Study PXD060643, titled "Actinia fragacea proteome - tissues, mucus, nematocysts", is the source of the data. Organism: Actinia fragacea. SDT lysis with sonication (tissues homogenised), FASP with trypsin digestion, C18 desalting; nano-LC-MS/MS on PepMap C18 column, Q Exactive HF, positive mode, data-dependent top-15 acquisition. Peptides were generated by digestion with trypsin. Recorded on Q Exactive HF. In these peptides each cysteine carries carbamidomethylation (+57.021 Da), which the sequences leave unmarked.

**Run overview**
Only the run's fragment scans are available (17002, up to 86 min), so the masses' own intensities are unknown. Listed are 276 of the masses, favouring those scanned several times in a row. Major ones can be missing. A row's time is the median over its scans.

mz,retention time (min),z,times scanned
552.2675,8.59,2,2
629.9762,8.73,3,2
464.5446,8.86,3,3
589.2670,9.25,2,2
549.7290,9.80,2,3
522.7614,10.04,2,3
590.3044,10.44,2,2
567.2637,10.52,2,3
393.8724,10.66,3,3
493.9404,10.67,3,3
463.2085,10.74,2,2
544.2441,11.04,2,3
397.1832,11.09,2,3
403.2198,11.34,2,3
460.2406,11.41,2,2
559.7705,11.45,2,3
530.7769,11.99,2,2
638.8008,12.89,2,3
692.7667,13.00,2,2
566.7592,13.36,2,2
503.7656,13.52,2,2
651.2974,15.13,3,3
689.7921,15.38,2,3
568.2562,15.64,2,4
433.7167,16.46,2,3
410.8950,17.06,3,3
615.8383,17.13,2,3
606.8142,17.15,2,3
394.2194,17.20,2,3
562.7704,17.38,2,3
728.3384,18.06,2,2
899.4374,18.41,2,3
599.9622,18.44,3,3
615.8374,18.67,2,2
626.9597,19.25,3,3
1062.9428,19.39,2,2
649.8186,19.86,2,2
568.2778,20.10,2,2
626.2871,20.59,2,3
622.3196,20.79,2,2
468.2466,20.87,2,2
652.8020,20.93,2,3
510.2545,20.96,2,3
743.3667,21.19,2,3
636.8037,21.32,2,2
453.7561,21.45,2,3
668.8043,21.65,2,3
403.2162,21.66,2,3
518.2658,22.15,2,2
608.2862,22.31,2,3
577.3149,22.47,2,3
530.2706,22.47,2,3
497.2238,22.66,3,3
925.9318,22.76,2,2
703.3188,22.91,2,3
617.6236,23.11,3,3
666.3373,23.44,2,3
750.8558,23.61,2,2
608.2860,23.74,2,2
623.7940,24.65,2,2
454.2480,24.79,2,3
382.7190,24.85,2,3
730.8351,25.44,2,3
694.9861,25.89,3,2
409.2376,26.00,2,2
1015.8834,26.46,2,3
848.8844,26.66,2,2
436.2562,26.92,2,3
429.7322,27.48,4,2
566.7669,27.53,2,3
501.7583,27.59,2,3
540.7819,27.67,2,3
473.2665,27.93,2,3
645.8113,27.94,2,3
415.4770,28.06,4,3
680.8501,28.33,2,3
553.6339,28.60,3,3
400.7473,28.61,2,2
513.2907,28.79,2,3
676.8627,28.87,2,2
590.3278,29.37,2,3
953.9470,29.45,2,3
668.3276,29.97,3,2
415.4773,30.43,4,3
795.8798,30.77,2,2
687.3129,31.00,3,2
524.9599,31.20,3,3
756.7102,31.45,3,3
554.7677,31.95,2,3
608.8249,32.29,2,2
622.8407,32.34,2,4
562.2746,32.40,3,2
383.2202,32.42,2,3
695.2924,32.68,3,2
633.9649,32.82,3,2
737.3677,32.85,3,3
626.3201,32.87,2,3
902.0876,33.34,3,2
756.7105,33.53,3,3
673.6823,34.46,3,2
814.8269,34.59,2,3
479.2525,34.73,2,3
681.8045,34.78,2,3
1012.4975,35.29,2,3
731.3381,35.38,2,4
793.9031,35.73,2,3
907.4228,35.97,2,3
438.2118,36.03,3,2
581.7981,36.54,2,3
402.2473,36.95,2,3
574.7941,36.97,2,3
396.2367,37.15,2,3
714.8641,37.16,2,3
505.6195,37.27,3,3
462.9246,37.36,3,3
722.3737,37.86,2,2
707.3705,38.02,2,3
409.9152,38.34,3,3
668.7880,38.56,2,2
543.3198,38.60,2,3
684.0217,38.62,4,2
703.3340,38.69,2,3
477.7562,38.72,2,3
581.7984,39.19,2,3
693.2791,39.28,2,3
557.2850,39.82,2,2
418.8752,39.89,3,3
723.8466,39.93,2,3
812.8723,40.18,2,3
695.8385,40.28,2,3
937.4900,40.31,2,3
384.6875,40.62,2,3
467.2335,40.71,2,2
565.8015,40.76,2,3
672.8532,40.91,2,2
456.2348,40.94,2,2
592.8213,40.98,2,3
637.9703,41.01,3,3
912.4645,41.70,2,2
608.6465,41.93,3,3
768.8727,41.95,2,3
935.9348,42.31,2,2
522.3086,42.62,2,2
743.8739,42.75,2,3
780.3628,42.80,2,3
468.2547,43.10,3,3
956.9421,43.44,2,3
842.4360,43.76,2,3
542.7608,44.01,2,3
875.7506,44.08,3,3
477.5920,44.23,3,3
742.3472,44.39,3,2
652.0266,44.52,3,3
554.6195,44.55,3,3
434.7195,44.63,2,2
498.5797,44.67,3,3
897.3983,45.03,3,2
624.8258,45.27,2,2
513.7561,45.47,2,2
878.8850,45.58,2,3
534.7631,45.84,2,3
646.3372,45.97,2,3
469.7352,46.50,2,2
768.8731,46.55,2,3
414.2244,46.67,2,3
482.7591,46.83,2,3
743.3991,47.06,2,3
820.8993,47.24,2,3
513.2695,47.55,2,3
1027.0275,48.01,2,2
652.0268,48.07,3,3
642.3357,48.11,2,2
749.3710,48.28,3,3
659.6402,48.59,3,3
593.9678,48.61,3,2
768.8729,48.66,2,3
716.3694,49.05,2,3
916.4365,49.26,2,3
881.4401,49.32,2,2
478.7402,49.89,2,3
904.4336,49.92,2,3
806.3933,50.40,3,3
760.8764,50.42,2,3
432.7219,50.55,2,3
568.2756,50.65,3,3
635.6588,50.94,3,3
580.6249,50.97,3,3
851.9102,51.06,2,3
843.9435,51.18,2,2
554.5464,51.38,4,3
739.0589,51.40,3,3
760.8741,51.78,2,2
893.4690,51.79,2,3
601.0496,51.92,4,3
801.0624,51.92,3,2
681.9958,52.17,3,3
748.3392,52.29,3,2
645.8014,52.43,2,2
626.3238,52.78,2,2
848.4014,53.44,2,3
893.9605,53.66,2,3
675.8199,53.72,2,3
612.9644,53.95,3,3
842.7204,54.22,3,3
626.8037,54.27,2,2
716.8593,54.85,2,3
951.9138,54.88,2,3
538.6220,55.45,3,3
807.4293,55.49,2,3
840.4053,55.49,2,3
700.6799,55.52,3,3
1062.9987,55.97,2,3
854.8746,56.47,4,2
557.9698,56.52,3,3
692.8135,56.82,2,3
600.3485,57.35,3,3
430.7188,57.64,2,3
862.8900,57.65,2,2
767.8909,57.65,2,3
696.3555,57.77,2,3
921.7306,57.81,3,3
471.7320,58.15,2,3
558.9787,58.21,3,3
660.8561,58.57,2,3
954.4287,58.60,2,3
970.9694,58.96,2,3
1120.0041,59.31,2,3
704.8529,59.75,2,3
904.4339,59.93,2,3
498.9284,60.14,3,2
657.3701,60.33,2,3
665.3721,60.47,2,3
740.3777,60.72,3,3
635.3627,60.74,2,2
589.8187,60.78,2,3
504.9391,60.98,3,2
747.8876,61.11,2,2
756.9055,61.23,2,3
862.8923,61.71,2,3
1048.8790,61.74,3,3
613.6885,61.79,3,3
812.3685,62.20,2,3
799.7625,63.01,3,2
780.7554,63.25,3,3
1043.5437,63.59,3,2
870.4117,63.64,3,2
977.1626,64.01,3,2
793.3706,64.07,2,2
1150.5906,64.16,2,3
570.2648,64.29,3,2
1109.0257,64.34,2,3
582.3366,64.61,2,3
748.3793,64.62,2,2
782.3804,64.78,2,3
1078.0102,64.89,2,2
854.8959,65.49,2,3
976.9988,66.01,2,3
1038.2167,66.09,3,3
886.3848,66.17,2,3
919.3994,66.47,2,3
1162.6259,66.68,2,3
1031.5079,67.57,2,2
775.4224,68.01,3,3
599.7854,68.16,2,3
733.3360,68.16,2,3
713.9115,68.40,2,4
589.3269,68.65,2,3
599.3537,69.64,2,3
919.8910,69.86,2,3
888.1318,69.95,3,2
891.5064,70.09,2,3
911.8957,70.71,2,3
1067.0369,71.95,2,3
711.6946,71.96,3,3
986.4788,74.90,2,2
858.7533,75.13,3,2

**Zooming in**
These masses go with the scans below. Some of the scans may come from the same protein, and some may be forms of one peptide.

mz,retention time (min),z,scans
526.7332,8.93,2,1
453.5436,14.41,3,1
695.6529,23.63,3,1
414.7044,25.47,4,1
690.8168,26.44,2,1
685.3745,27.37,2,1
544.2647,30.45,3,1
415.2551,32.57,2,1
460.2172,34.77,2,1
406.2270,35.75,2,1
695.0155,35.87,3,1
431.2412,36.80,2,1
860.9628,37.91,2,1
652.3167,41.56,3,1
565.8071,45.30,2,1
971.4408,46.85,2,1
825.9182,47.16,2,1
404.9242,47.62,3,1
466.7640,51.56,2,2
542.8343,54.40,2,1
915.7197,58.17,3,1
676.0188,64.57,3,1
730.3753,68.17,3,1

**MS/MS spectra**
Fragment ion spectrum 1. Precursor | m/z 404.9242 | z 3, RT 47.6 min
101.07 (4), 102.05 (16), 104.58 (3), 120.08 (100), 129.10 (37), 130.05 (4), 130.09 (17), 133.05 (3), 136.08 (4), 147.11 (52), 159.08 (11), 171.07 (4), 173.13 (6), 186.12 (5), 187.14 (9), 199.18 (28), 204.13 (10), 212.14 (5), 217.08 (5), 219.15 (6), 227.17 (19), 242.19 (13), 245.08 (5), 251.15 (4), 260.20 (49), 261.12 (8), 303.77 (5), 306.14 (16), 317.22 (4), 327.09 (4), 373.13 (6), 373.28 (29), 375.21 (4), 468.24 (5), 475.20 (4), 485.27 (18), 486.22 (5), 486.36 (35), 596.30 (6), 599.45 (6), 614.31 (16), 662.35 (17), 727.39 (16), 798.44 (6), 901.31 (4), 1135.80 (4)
Assignment: KLQDELLILK (confidence 0.99)
Source protein: Leucine-rich repeat flightless-interacting protein 2-like (LOC116294515, A0A6P8HS56, Actinia tenebrosa)
Annotated peaks:
immonium Q	101.07
immonium E	102.05
y1-H2O	129.10
y1-NH3	130.09
y1	147.11
y3++	187.14
LL-CO internal	199.18
DE-CO internal	217.08
LL internal	227.17
b2	242.19
DE internal	245.08
y2	260.20
QDE internal	373.13
y3	373.28
b4-NH3	468.24
b4	485.27
LQDE internal	486.22
y4	486.36
b5-H2O	596.30
y5	599.45
b5	614.31
b6	727.39

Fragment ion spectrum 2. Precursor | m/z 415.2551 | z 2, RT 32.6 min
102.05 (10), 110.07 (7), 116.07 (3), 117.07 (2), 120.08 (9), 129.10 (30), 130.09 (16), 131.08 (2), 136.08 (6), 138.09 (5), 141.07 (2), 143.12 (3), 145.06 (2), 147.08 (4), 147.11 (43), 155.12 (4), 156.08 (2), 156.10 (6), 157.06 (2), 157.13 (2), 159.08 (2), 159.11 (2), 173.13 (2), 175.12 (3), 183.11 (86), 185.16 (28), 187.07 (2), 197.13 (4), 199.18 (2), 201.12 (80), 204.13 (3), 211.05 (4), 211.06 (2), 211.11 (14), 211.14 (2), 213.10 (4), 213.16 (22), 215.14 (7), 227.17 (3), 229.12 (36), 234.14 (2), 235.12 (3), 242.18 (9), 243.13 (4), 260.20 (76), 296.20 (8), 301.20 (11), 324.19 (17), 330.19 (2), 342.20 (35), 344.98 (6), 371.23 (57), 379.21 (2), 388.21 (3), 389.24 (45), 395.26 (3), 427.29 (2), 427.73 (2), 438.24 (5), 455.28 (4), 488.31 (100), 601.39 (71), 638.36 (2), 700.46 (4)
Assignment: EVIVELK (confidence 0.98)
Source protein: U6 snRNA-associated Sm-like protein LSm2 (LOC116289196, A0A6P8H6B6, Actinia tenebrosa)
Annotated peaks:
a1	102.05
y1-H2O	129.10
y1-NH3	130.09
y1	147.11
VI-CO internal	185.16
a2	201.12
b2-H2O	211.11
VI internal	213.16
EL-CO internal	215.14
b2	229.12
y2-H2O	242.18
EL internal	243.13
y2	260.20
y5++	301.20
b3-H2O	324.19
b3	342.20
y3-H2O	371.23
y3	389.24
IVEL internal	455.28
y4	488.31
y5	601.39
y6	700.46

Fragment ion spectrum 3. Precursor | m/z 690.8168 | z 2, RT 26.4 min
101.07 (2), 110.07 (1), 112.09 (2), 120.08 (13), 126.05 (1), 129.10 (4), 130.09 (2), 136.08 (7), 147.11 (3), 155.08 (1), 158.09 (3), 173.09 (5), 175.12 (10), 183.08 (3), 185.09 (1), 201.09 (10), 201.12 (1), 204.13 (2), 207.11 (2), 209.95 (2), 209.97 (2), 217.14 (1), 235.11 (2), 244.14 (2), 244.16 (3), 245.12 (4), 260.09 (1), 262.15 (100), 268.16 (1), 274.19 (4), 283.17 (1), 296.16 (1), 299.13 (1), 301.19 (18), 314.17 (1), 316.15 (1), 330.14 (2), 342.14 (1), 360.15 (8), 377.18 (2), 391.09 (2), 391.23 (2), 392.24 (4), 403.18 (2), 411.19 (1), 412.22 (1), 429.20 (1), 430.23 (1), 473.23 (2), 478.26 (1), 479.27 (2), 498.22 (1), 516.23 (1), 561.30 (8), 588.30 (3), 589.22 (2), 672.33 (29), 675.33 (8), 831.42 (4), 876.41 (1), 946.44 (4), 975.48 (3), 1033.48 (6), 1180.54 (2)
Assignment: EAFSDGVSGTEPGK (confidence 0.99)
Source protein: Asparagine synthetase [glutamine-hydrolyzing] (LOC116301825, A0A6P8IIX7, Actinia tenebrosa)
Annotated peaks:
immonium F	120.08
y1-H2O	129.10
y1-NH3	130.09
y1	147.11
a2	173.09
b2-H2O	183.08
b2	201.09
y2	204.13
SDG internal	260.09
y3-H2O	283.17
y3	301.19
b3-H2O	330.14
y4-H2O	412.22
y4	430.23
y6	588.30
b6-H2O	589.22
y7	675.33
y9	831.42
y10	946.44
y11	1033.48
y12	1180.54

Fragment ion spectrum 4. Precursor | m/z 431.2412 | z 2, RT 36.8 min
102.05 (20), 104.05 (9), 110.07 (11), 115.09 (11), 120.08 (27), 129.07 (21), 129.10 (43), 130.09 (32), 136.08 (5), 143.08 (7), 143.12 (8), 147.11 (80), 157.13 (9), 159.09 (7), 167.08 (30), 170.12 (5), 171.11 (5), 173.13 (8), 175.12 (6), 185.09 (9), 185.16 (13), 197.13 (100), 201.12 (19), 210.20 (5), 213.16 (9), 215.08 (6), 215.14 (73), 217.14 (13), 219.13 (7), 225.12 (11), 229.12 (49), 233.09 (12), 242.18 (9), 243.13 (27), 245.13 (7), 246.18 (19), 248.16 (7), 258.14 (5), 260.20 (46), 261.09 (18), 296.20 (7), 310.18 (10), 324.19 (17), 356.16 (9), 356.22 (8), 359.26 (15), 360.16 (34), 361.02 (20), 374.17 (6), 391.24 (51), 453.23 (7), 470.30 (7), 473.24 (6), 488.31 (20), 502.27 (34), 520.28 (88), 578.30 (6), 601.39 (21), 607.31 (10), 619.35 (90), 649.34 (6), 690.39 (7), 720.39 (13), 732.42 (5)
Assignment: EIVEMLK (confidence 0.80); ELVEMIK (confidence 0.15)
Mass alone cannot separate the I and L versions.
Source protein: Glyoxalase 3-like (LOC116288450, A0A6P8HEU5, Actinia tenebrosa)
Annotated peaks (top candidate):
a1	102.05
immonium M	104.05
y1-H2O	129.10
y1-NH3	130.09
y1	147.11
IV-CO internal	185.16
VE-CO internal	201.12
IV internal	213.16
a2	215.14
ML-CO internal	217.14
b2-H2O	225.12
VE internal	229.12
EM-CO internal	233.09
y2-H2O	242.18
b2	243.13
ML internal	245.13
y2	260.20
EM internal	261.09
y5++	310.18
b3-H2O	324.19
EML-H2O internal	356.16
VEM internal	360.16
EML internal	374.17
y3	391.24
b4-H2O	453.23
IVEM internal	473.24
y4-H2O	502.27
y4	520.28
y5	619.35
y6	732.42

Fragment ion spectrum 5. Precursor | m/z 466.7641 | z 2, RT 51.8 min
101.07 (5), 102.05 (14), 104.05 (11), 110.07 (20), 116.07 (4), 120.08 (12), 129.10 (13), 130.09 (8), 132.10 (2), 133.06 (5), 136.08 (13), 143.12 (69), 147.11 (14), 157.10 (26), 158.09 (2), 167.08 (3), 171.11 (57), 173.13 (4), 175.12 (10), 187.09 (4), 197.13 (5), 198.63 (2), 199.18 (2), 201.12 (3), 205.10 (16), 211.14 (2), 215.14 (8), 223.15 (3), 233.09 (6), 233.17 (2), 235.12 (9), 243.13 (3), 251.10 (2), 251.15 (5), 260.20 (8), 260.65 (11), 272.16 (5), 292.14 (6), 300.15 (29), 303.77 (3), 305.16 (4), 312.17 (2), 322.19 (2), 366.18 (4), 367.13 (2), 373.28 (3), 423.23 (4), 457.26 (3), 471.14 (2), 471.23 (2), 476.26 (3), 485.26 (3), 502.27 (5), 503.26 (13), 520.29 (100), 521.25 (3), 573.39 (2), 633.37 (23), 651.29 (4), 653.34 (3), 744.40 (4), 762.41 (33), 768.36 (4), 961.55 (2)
Assignment: GLEIPTFR (confidence 0.99)
Source protein: Uncharacterized protein LOC116300735 (LOC116300735, A0A6P8IFK0, Actinia tenebrosa)
Annotated peaks:
immonium E	102.05
immonium F	120.08
a2	143.12
y1-NH3	158.09
b2	171.11
y1	175.12
IP internal	211.14
LE-CO internal	215.14
LE internal	243.13
y4++	260.65
a3	272.16
b3	300.15
y2-NH3	305.16
y2	322.19
y3	423.23
y4-H2O	502.27
y4-NH3	503.26
y4	520.29
y5	633.37
y6-H2O	744.40
y6	762.41

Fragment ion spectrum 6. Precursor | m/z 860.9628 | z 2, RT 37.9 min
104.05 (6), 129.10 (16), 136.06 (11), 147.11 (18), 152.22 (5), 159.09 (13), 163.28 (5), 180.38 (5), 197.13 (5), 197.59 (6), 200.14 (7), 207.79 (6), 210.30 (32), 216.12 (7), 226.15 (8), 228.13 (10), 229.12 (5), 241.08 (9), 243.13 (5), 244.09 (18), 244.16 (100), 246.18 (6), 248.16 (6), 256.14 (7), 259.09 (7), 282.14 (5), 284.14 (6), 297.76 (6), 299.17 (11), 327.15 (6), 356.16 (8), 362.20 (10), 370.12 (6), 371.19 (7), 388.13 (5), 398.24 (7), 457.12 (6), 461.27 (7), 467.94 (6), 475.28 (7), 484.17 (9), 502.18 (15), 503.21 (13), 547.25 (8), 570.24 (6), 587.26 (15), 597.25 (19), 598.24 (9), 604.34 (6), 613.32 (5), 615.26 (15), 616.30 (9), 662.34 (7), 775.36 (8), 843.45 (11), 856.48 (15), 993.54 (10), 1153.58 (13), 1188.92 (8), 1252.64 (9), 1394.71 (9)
Assignment: GGIVAAVCHGPAGIVNTK (confidence 0.99)
Source protein: Glyoxalase 3-like (LOC116288450, A0A6P8HEU5, Actinia tenebrosa)
Annotated peaks:
y1-H2O	129.10
y1	147.11
a3	200.14
b3	228.13
y2	248.16
y3	362.20
b5	398.24
y4	461.27
y13++	662.34
y9	856.48
y10	993.54
y11	1153.58
y12	1252.64
y14	1394.71

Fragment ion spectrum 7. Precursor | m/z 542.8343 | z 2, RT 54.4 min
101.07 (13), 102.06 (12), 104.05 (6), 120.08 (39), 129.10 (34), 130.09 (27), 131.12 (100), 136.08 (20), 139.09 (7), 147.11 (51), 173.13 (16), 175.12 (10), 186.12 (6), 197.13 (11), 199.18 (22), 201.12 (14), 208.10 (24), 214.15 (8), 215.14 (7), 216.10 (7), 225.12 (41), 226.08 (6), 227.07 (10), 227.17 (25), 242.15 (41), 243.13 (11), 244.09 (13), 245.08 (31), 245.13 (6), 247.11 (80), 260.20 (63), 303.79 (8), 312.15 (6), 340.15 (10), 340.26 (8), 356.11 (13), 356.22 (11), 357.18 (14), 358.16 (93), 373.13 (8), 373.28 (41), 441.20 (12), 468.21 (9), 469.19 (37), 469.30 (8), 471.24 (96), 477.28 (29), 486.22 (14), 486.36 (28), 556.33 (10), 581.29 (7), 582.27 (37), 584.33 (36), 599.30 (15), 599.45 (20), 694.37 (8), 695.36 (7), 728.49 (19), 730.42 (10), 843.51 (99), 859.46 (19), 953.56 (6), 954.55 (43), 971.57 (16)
Relative to scan 1, this peptide measures about 128.10 Da lighter. Recurring here: that scan's y1, y2, y3, y4 and y5. Moved by the same mass: that scan's b4 to 357.18 (b3 here), b5 to 486.22 (b4 here), b6 to 599.30 (b5 here).
Assignment: LQDELLILK (confidence 0.99)
Source protein: Leucine-rich repeat flightless-interacting protein 2-like (LOC116294515, A0A6P8HS56, Actinia tenebrosa)
Annotated peaks:
immonium Q	101.07
immonium E	102.06
y1-H2O	129.10
y1-NH3	130.09
y1	147.11
LL-CO internal	199.18
a2	214.15
EL-CO internal	215.14
QD-CO internal	216.10
b2-NH3	225.12
DE-H2O internal	227.07
LL internal	227.17
b2	242.15
EL internal	243.13
QD internal	244.09
DE internal	245.08
y2	260.20
b3-NH3	340.15
LLI internal	340.26
ELL internal	356.22
b3	357.18
DEL internal	358.16
QDE internal	373.13
y3	373.28
b4-H2O	468.21
b4-NH3	469.19
ELLI internal	469.30
DELL internal	471.24
y8-H2O++	477.28
b4	486.22
y4	486.36
b5-H2O	581.29
b5-NH3	582.27
b5	599.30
y5	599.45
b6-H2O	694.37
b6-NH3	695.36
y6	728.49
y7	843.51
y8-H2O	953.56
y8-NH3	954.55
y8	971.57

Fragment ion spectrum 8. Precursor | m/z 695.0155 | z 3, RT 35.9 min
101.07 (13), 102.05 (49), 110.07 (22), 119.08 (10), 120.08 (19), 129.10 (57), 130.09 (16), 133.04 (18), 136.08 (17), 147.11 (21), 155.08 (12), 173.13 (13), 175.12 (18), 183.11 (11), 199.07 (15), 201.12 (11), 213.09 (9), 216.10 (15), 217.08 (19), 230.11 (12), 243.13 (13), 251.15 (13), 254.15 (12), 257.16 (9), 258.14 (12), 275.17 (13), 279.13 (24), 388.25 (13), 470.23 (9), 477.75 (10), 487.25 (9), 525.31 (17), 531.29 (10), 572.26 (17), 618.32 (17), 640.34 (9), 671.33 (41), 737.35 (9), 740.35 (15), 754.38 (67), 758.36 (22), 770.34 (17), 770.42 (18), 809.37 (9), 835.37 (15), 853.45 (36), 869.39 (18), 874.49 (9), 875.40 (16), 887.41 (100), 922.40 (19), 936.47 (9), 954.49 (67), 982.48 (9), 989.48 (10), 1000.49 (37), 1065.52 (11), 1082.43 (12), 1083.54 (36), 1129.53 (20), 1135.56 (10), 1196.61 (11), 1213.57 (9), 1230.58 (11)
Assignment: KAQDEVSELQ(+0.98)TVNDHLQK (confidence 0.99)
Source protein: Leucine-rich repeat flightless-interacting protein 2-like (LOC116294515, A0A6P8HS56, Actinia tenebrosa)
Annotated peaks:
immonium Q	101.07
immonium E	102.05
immonium H	110.07
y1-H2O	129.10
y1-NH3	130.09
y1	147.11
TV-CO internal	173.13
b2-NH3	183.11
SE-H2O internal	199.07
TV internal	201.12
SE internal	217.08
EL internal	243.13
HL internal	251.15
y2-H2O	257.16
y2-NH3	258.14
y2	275.17
y3	388.25
y8++	477.75
y4	525.31
b5	572.26
y5	640.34
b6	671.33
y6-NH3	737.35
b7-H2O	740.35
y6	754.38
b7	758.36
y7	853.45
b8-H2O	869.39
b8	887.41
y8	954.49
b9-H2O	982.48
b9	1000.49
y9-H2O	1065.52
y9	1083.54
b10	1129.53
y10	1196.61
b11	1230.58

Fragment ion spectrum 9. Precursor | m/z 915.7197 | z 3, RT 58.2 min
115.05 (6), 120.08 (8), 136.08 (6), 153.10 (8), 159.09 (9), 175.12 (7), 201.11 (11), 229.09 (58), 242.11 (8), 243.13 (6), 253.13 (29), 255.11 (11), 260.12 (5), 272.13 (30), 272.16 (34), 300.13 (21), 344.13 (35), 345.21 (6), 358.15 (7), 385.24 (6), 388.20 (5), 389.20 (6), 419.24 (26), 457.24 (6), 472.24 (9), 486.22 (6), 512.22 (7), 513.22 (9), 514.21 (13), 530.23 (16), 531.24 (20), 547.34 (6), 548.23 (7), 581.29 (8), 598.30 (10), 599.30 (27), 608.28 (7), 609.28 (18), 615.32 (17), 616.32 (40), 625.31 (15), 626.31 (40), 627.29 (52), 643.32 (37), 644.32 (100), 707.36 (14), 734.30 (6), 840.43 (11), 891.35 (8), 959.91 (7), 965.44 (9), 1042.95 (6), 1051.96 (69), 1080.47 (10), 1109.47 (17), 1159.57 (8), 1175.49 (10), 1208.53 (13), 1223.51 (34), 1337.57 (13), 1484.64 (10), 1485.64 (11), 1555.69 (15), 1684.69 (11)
Assignment: GGNAPMDPSSFEAFEQDEECKPFR (confidence 0.99)
Source protein: Glyoxalase 3-like (LOC116288450, A0A6P8HEU5, Actinia tenebrosa)
Annotated peaks:
b2	115.05
immonium F	120.08
y1	175.12
b3	229.09
a4	272.13
b4	300.13
PMD internal	344.13
y3	419.24
y4	547.34
PSSFE internal	548.23
y5	707.36
y15++	959.91
y7	965.44
y17-H2O++	1042.95
y17++	1051.96
y8	1080.47
y18++	1109.47
y9	1208.53
y20++	1223.51
y10	1337.57
y11	1484.64
y11 iso1	1485.64
y12	1555.69

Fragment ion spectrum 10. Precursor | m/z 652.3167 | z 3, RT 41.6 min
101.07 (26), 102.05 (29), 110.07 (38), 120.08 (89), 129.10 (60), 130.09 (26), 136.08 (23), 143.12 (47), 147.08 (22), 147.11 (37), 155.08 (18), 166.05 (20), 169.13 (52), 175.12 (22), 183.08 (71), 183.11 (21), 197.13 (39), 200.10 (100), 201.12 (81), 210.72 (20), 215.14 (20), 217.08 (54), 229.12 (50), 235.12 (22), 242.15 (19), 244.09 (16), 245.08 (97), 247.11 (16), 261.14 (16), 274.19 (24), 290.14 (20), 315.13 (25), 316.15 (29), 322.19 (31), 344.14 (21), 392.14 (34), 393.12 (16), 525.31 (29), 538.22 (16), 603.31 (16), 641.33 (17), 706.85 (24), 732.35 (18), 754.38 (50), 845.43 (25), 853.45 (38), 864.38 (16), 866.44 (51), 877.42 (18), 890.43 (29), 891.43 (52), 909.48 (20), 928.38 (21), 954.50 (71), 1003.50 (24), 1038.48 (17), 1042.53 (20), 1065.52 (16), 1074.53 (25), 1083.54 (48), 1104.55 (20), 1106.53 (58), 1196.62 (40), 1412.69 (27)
Compared with scan 8, the neutral mass is about 128.10 Da lighter. Shared peaks include that scan's y1, y4, y6, y7, y8, y9 and y10.
Assignment: AQDEVSELQ(+0.98)TVNDHLQK (confidence 0.99)
Source protein: Leucine-rich repeat flightless-interacting protein 2-like (LOC116294515, A0A6P8HS56, Actinia tenebrosa)
Annotated peaks:
immonium Q	101.07
immonium E	102.05
immonium H	110.07
y1-H2O	129.10
y1-NH3	130.09
y1	147.11
b2-NH3	183.08
b2	200.10
b3	315.13
EVS internal	316.15
DEV internal	344.14
y4	525.31
y12++	706.85
y6	754.38
y7	853.45
y8	954.50
y9-H2O	1065.52
y9	1083.54
y10	1196.62
y12	1412.69

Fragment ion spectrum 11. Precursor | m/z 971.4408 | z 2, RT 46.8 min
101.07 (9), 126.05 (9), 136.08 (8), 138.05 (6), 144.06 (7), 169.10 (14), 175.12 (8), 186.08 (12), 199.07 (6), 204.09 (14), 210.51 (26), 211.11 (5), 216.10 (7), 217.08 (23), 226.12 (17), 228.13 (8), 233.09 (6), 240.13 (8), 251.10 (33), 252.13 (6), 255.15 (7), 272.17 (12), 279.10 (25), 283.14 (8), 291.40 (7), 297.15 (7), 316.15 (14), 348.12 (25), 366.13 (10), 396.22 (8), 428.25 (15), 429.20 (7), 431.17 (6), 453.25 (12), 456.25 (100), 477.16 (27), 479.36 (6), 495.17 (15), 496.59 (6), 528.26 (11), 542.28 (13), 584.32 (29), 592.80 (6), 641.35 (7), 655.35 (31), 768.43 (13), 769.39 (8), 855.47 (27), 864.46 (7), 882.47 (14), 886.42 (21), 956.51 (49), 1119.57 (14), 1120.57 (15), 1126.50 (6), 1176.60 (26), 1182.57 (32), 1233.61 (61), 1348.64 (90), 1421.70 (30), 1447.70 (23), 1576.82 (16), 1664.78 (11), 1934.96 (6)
Assignment: DYSEVDGGYTSLAQPSPR (confidence 0.99)
Source protein: GRB2-associated-binding protein 1-like isoform X1 (LOC116300273, A0A6P8IEY6, Actinia tenebrosa)
Annotated peaks:
immonium Q	101.07
immonium Y	136.08
y1	175.12
SE-H2O internal	199.07
SE internal	217.08
QP internal	226.12
a2	251.10
y2-NH3	255.15
y2	272.17
b2	279.10
AQP internal	297.15
SEV internal	316.15
b3-H2O	348.12
b3	366.13
SEVD internal	431.17
y4	456.25
b4-H2O	477.16
b4	495.17
y5	584.32
y6	655.35
y7	768.43
y8	855.47
y9	956.51
y10	1119.57
y10 iso1	1120.57
y11	1176.60
y12	1233.61
y13	1348.64
y14	1447.70

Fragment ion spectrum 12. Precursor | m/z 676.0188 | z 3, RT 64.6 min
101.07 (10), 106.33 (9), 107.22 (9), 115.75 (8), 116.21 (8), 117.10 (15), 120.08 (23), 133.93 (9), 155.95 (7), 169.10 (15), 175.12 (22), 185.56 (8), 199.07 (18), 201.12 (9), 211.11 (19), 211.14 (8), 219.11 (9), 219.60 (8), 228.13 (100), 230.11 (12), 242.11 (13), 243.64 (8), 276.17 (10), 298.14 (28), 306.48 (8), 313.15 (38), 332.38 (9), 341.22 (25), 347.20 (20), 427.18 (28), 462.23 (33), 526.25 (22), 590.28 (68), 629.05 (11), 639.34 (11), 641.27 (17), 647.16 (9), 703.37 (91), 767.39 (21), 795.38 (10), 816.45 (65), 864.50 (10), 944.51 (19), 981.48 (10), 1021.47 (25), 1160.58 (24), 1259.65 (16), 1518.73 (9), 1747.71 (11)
Assignment: VQLPAEEVDTQLLQDATR (confidence 0.99)
Source protein: U6 snRNA-associated Sm-like protein LSm2 (LOC116289196, A0A6P8H6B6, Actinia tenebrosa)
Annotated peaks:
immonium Q	101.07
PA internal	169.10
y1	175.12
b2-NH3	211.11
LP internal	211.14
b2	228.13
TQ internal	230.11
y2	276.17
PAE internal	298.14
b3	341.22
y3	347.20
PAEE internal	427.18
y4	462.23
PAEEV internal	526.25
y5	590.28
PAEEVD internal	641.27
y6	703.37
b7	767.39
y7	816.45
y8	944.51
b9	981.48
y10	1160.58
y11	1259.65

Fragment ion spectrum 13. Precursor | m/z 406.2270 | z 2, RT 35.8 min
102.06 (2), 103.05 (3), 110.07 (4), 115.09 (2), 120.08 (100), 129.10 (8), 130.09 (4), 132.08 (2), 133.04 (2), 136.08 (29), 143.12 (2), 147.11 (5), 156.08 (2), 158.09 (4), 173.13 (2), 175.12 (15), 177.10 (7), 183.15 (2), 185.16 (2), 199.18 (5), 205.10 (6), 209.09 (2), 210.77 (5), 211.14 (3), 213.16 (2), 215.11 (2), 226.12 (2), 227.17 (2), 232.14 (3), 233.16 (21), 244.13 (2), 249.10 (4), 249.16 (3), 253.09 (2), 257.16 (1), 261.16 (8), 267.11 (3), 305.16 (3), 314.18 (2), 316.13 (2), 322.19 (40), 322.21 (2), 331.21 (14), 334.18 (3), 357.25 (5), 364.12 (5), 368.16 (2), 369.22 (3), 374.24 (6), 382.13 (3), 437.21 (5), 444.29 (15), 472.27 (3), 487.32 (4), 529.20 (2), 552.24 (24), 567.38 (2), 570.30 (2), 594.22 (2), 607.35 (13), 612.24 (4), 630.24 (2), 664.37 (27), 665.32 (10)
Assignment: FGYLVGR (confidence 0.99)
Source protein: Voltage-dependent calcium channel subunit alpha-2/delta-3-like isoform X1 (LOC116307683, A0A6P8JAI6, Actinia tenebrosa)
Annotated peaks:
immonium F	120.08
immonium Y	136.08
y1-NH3	158.09
y1	175.12
a2	177.10
LV-CO internal	185.16
b2	205.10
LV internal	213.16
y2-NH3	215.11
y2	232.14
y3-NH3	314.18
y3	331.21
GYL internal	334.18
b3	368.16
y4	444.29
y5	607.35
y6	664.37

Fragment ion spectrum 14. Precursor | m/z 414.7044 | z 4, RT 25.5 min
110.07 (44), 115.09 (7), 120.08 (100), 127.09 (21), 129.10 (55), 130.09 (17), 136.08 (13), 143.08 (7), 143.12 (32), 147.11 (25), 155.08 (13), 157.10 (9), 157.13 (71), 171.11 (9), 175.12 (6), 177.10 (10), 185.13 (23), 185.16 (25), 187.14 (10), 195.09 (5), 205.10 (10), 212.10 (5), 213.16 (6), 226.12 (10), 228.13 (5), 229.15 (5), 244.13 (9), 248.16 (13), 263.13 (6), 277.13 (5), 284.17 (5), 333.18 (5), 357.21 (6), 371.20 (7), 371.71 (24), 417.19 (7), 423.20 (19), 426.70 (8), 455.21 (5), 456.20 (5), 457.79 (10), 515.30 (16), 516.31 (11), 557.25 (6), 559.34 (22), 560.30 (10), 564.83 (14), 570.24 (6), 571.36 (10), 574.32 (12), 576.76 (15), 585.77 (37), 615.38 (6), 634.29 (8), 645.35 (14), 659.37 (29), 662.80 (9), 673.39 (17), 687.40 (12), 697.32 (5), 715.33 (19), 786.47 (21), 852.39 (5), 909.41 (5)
Assignment: ALFGPGGFGHGGTESHK (confidence 0.99)
Source protein: Cysteine-rich protein 2-like (LOC116297631, A0A6P8I2K4, Actinia tenebrosa)
Annotated peaks:
immonium H	110.07
immonium F	120.08
GP-CO internal	127.09
y1-H2O	129.10
y1-NH3	130.09
y1	147.11
GP internal	155.08
a2	157.13
y3-H2O++	177.10
b2	185.13
GH internal	195.09
FG internal	205.10
GPG internal	212.10
y2	284.17
y3	371.20
y13+++	423.20
y8++	426.70
y9++	455.21
y11++	557.25
y12-H2O++	576.76
y12++	585.77
y13++	634.29
y14++	662.80
y7-H2O	697.32
y7	715.33
y8	852.39
y9	909.41

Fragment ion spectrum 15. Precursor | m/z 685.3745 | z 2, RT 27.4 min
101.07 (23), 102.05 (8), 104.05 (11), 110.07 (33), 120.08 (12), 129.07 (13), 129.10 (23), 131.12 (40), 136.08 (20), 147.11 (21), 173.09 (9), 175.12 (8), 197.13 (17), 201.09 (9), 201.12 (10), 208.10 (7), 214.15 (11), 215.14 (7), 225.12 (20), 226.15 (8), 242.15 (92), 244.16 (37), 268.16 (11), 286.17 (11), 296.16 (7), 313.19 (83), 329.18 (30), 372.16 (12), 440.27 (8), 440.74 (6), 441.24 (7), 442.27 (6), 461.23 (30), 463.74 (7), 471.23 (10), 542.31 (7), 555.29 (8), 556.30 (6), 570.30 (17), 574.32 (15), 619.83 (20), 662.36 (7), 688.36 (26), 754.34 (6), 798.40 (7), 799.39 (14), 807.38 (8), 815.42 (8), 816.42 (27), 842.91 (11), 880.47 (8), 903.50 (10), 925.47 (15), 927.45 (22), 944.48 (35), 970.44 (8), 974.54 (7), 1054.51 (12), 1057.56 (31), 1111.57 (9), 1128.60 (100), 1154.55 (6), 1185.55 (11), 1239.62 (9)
Assignment: IQALQQNLGQEK (confidence 0.99)
Source protein: Protein CASC4-like isoform X1 (LOC116302212, A0A6P8IKI6, Actinia tenebrosa)
Annotated peaks:
immonium Q	101.07
immonium E	102.05
y1-H2O	129.10
y1	147.11
a2	214.15
b2-NH3	225.12
b2	242.15
b3-NH3	296.16
b3	313.19
QALQ internal	441.24
y4	461.23
y8-H2O++	463.74
y5-H2O	556.30
y5	574.32
y11-H2O++	619.83
y6	688.36
y7-H2O	798.40
y7-NH3	799.39
y7	816.42
y8-NH3	927.45
y8	944.48
y9	1057.56
y10-NH3	1111.57
y10	1128.60
y11-NH3	1239.62

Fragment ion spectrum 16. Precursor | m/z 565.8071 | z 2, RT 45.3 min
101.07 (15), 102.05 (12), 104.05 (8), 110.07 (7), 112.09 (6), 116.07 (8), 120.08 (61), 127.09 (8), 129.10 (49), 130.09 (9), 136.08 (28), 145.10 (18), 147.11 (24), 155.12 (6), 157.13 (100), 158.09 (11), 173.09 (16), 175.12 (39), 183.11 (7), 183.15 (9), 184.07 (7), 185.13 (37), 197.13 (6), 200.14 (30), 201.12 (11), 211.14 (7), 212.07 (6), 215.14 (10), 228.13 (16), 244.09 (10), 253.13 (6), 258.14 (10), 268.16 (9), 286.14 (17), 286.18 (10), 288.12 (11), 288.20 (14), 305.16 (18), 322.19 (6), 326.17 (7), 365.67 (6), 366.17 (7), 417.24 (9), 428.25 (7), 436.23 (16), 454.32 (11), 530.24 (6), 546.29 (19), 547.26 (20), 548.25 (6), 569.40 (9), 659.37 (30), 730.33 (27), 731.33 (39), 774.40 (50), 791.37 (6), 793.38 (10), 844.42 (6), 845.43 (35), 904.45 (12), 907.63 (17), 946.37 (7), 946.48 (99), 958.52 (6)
Assignment: AITADLEELR (confidence 0.99)
Source protein: Leucine-rich repeat flightless-interacting protein 2-like (LOC116294515, A0A6P8HS56, Actinia tenebrosa)
Annotated peaks:
immonium E	102.05
immonium R-NH3	112.09
TA-CO internal	145.10
a2	157.13
y1-NH3	158.09
TA internal	173.09
y1	175.12
b2	185.13
IT-H2O internal	197.13
IT internal	215.14
b3-H2O	268.16
b3	286.18
TAD internal	288.12
y2	288.20
y3	417.24
y4	546.29
y5	659.37
y6	774.40
y7	845.43
y8	946.48

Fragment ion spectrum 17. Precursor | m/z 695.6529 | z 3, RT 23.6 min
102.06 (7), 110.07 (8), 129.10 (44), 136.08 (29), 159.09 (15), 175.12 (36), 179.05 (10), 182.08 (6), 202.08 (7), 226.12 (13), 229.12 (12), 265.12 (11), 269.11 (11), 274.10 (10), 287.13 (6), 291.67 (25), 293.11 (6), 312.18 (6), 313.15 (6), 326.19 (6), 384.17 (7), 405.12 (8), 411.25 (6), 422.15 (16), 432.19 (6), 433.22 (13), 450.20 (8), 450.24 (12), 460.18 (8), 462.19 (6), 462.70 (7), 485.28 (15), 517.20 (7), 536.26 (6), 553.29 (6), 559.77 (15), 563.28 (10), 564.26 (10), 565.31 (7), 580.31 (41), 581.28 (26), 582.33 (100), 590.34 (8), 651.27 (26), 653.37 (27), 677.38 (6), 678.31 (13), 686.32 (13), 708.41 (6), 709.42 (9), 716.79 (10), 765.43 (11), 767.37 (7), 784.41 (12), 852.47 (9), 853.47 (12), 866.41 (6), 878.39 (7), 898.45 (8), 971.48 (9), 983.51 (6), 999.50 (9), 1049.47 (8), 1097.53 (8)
Assignment: SNKPEDHDYTNMAPPVNR (confidence 0.99)
Source protein: GRB2-associated-binding protein 1-like isoform X1 (LOC116300273, A0A6P8IEY6, Actinia tenebrosa)
Annotated peaks:
immonium E	102.06
immonium H	110.07
immonium Y	136.08
y1	175.12
b2	202.08
YT internal	265.12
y5++	291.67
b3-NH3	313.15
b8++	462.19
b8++ iso1	462.70
y4	485.28
HDYT internal	517.20
y5-NH3	565.31
y5	582.33
b11++	651.27
y6	653.37
b12++	716.79
y7	784.41
y15++	878.39
y8	898.45
y9	999.50

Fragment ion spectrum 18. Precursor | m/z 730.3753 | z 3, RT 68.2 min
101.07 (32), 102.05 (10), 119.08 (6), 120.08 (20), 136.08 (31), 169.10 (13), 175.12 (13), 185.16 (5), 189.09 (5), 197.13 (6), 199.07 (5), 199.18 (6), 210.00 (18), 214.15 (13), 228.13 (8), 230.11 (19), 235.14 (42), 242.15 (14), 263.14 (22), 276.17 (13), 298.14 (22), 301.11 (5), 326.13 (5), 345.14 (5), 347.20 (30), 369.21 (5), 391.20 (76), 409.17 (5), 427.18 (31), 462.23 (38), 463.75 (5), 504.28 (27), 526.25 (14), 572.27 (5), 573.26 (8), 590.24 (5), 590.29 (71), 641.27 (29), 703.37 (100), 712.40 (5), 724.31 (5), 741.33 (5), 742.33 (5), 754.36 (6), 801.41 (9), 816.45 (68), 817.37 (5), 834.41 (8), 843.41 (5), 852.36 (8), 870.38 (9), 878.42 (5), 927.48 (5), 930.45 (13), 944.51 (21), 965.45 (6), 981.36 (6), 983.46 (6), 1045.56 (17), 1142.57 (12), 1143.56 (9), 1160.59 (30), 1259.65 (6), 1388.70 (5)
Relative to scan 12, this peptide measures about 163.07 Da heavier. Shared peaks include scan 12's y3, y4, y5, y6, y7, y8, y10 and y11. Shifted by that mass: scan 12's b2 to 391.20 (b3 here), b3 to 504.28 (b4 here), b7 to 930.45 (b8 here).
Assignment: YVQLPAEEVDTQLLQDATR (confidence 0.99)
Source protein: U6 snRNA-associated Sm-like protein LSm2 (LOC116289196, A0A6P8H6B6, Actinia tenebrosa)
Annotated peaks:
immonium Q	101.07
immonium E	102.05
immonium Y	136.08
PA internal	169.10
y1	175.12
QL-CO internal	214.15
VQ internal	228.13
TQ internal	230.11
a2	235.14
QL internal	242.15
b2	263.14
y2	276.17
PAE internal	298.14
DTQ internal	345.14
y3	347.20
b3	391.20
PAEE internal	427.18
y4	462.23
y8-H2O++	463.75
b4	504.28
PAEEV internal	526.25
y5-H2O	572.27
y5-NH3	573.26
y5	590.29
PAEEVD internal	641.27
y6	703.37
b7	801.41
y7	816.45
y15-H2O++	834.41
y15++	843.41
y8-NH3	927.48
b8	930.45
y8	944.51
y9	1045.56
y10-H2O	1142.57
y10-NH3	1143.56
y10	1160.59
y11	1259.65
y12	1388.70

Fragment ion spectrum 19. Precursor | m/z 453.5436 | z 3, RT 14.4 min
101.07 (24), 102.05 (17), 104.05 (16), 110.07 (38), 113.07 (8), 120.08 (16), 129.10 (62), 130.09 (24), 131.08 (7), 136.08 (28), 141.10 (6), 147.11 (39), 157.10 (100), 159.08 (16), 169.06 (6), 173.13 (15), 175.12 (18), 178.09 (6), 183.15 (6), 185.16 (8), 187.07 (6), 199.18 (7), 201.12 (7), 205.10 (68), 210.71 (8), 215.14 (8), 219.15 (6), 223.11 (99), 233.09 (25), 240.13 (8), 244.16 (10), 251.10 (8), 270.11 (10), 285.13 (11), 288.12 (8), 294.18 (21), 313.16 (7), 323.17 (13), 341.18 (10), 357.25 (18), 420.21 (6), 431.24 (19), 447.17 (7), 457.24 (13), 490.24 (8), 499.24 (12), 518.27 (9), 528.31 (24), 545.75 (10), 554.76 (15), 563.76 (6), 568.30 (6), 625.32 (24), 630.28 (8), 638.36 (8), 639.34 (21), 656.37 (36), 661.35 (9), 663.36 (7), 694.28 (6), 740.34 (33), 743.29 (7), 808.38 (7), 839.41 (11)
Assignment: no confident match

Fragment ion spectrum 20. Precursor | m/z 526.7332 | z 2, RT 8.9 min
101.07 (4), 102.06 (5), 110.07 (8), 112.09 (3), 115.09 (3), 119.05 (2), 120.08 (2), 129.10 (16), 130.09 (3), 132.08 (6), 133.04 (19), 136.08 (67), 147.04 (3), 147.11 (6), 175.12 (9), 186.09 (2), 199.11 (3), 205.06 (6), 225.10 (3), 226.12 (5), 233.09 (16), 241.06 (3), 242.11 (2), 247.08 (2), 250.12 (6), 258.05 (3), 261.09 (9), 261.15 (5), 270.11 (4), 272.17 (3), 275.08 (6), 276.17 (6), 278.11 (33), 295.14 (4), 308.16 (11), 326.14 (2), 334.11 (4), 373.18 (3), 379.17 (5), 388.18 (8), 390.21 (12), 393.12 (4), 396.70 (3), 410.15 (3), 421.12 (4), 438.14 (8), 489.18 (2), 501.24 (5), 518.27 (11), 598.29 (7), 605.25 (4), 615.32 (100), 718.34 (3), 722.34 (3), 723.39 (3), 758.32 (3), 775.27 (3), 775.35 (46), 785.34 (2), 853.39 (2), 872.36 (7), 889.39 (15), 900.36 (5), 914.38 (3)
Assignment: YNCPQNTR (confidence 0.99)
Source protein: Uncharacterized protein LOC116297541 (LOC116297541, A0A6P8I287, Actinia tenebrosa)
Annotated peaks:
immonium Q	101.07
immonium R-NH3	112.09
immonium C(cam)	133.04
immonium Y	136.08
y1	175.12
PQ internal	226.12
NC-CO internal	247.08
a2	250.12
b2-NH3	261.09
NC internal	275.08
y2	276.17
b2	278.11
y5++	308.16
y3-NH3	373.18
y6-H2O++	379.17
y6++	388.18
y3	390.21
a3	410.15
b3-NH3	421.12
b3	438.14
y4-NH3	501.24
y4	518.27
y5-NH3	598.29
y5	615.32
y6-NH3	758.32
y6	775.35
y7-NH3	872.36
y7	889.39

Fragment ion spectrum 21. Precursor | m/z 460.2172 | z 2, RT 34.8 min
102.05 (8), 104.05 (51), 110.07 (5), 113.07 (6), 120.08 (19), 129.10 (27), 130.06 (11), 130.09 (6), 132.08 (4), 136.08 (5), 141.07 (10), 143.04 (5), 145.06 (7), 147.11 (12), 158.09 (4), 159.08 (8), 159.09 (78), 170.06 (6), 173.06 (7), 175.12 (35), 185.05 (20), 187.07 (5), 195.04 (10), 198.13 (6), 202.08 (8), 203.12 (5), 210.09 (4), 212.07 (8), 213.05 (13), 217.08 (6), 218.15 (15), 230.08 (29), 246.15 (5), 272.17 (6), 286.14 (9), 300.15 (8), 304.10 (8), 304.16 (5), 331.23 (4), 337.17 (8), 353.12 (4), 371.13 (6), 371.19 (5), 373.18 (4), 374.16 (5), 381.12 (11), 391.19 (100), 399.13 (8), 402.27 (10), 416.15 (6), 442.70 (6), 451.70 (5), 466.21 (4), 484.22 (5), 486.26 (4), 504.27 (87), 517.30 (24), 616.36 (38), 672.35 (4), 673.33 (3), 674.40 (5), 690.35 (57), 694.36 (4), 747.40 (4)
Assignment: DNWLSER (confidence 0.99)
Source protein: Leucine-rich repeat flightless-interacting protein 2-like (LOC116294515, A0A6P8HS56, Actinia tenebrosa)
Annotated peaks:
immonium E	102.05
y1-NH3	158.09
immonium W	159.09
y1	175.12
a2	202.08
b2-H2O	212.07
b2-NH3	213.05
SE internal	217.08
b2	230.08
y2	304.16
y5-NH3++	337.17
y3-H2O	373.18
y3-NH3	374.16
y3	391.19
b3-NH3	399.13
b3	416.15
precursor-NH3++	451.70
y4-H2O	486.26
y4	504.27
y5-H2O	672.35
y5-NH3	673.33
y5	690.35

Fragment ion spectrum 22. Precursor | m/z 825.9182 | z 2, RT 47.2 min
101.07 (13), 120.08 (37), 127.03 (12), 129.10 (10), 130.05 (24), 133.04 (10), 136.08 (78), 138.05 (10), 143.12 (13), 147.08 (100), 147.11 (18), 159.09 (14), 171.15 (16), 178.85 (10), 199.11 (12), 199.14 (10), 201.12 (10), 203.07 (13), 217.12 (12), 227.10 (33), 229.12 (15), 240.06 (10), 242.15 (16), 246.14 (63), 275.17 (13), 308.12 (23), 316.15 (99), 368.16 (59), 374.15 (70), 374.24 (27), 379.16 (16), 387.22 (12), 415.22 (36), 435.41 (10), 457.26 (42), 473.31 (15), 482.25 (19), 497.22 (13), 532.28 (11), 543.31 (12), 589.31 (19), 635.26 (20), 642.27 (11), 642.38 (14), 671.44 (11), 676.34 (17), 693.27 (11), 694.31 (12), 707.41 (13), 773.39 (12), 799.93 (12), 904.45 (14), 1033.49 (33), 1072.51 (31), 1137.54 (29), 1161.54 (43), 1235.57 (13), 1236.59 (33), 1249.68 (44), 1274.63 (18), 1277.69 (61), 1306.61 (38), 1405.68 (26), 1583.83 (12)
Assignment: SDIVVEDADYAVVQK (confidence 0.99)
Source protein: Uncharacterized protein LOC116288233 isoform X1 (LOC116288233, A0A6P8H3C0, Actinia tenebrosa)
Annotated peaks:
immonium Q	101.07
y1-H2O	129.10
immonium Y	136.08
y1	147.11
b2	203.07
y2	275.17
b3	316.15
y3	374.24
a4	387.22
b4	415.22
y4	473.31
y6	707.41
y14-H2O++	773.39
y10	1137.54

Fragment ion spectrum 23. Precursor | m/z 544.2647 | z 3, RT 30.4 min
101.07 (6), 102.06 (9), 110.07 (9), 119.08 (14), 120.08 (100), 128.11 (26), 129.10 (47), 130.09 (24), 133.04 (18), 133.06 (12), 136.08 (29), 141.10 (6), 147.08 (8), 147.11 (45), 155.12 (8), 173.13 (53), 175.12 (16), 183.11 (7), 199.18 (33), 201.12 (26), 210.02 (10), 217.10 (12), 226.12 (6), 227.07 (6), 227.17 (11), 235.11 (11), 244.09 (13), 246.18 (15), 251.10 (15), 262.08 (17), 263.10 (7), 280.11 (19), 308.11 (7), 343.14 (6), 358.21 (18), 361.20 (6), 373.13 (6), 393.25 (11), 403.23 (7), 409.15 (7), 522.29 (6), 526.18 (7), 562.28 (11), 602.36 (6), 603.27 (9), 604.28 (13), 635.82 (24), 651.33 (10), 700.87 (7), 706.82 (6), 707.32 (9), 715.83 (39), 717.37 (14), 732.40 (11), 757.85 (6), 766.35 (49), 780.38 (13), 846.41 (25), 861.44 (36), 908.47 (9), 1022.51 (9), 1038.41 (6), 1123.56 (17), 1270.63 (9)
Assignment: VTCFTNKEEEFVK (confidence 0.99)
Source protein: Glyoxalase 3-like (LOC116288450, A0A6P8HEU5, Actinia tenebrosa)
Annotated peaks:
immonium E	102.06
immonium F	120.08
y1-H2O	129.10
y1-NH3	130.09
immonium C(cam)	133.04
y1	147.11
a2	173.13
b2-H2O	183.11
b2	201.12
y2	246.18
TC internal	262.08
CF-CO internal	280.11
CF internal	308.11
b3-H2O	343.14
y3	393.25
TCF internal	409.15
y4	522.29
y9++	562.28
y10++	635.82
y5	651.33
y11-H2O++	706.82
y11-NH3++	707.32
y11++	715.83
y12-NH3++	757.85
y12++	766.35
y6	780.38
y7	908.47
y8	1022.51
y9	1123.56
y10	1270.63

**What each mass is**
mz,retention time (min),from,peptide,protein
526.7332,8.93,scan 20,YNCPQNTR,Uncharacterized protein LOC116297541 (A0A6P8I287)
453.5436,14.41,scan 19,unassigned,-
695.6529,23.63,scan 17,SNKPEDHDYTNMAPPVNR,GRB2-associated-binding protein 1-like isoform X1 (A0A6P8IEY6)
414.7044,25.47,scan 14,ALFGPGGFGHGGTESHK,Cysteine-rich protein 2-like (A0A6P8I2K4)
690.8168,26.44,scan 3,EAFSDGVSGTEPGK,Asparagine synthetase [glutamine-hydrolyzing] (A0A6P8IIX7)
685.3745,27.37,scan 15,IQALQQNLGQEK,Protein CASC4-like isoform X1 (A0A6P8IKI6)
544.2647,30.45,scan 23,VTCFTNKEEEFVK,Glyoxalase 3-like (A0A6P8HEU5)
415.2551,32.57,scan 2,EVIVELK,U6 snRNA-associated Sm-like protein LSm2 (A0A6P8H6B6)
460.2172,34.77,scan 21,DNWLSER,Leucine-rich repeat flightless-interacting protein 2-like (A0A6P8HS56)
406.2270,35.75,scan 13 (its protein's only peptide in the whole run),FGYLVGR,Voltage-dependent calcium channel subunit alpha-2/delta-3-like isoform X1 (A0A6P8JAI6) (rests on one peptide)
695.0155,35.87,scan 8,KAQDEVSELQ(+0.98)TVNDHLQK,Leucine-rich repeat flightless-interacting protein 2-like (A0A6P8HS56)
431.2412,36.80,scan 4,EIVEMLK (I or L uncertain),Glyoxalase 3-like (A0A6P8HEU5)
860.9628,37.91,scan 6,GGIVAAVCHGPAGIVNTK,Glyoxalase 3-like (A0A6P8HEU5)
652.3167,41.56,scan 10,AQDEVSELQ(+0.98)TVNDHLQK,Leucine-rich repeat flightless-interacting protein 2-like (A0A6P8HS56)
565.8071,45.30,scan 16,AITADLEELR,Leucine-rich repeat flightless-interacting protein 2-like (A0A6P8HS56)
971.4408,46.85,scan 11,DYSEVDGGYTSLAQPSPR,GRB2-associated-binding protein 1-like isoform X1 (A0A6P8IEY6)
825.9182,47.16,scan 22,SDIVVEDADYAVVQK,Uncharacterized protein LOC116288233 isoform X1 (A0A6P8H3C0)
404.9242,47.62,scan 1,KLQDELLILK,Leucine-rich repeat flightless-interacting protein 2-like (A0A6P8HS56)
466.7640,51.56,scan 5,GLEIPTFR,Uncharacterized protein LOC116300735 (A0A6P8IFK0)
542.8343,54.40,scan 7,LQDELLILK,Leucine-rich repeat flightless-interacting protein 2-like (A0A6P8HS56)
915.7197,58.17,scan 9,GGNAPMDPSSFEAFEQDEECKPFR,Glyoxalase 3-like (A0A6P8HEU5)
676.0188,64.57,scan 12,VQLPAEEVDTQLLQDATR,U6 snRNA-associated Sm-like protein LSm2 (A0A6P8H6B6)
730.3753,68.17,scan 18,YVQLPAEEVDTQLLQDATR,U6 snRNA-associated Sm-like protein LSm2 (A0A6P8H6B6)

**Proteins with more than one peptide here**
- Scans 1, 7, 8, 10, 16 and 21: 6 peptides of Leucine-rich repeat flightless-interacting protein 2-like (LOC116294515, A0A6P8HS56, Actinia tenebrosa). These scans cover residues 193-199, 265-274, 282-291 and 356-373 of its 386 residues.
- Scans 2, 12 and 18: 3 peptides of U6 snRNA-associated Sm-like protein LSm2 (LOC116289196, A0A6P8H6B6, Actinia tenebrosa). These scans cover residues 14-20 and 69-87 of its 95 residues.
- Scans 4, 6, 9 and 23: 4 peptides of Glyoxalase 3-like (LOC116288450, A0A6P8HEU5, Actinia tenebrosa). These scans cover residues 49-72, 130-147, 160-172 and 223-229 of its 230 residues.
- Scans 11 and 17: 2 peptides of GRB2-associated-binding protein 1-like isoform X1 (LOC116300273, A0A6P8IEY6, Actinia tenebrosa). These scans cover residues 243-260 and 527-544 of its 729 residues.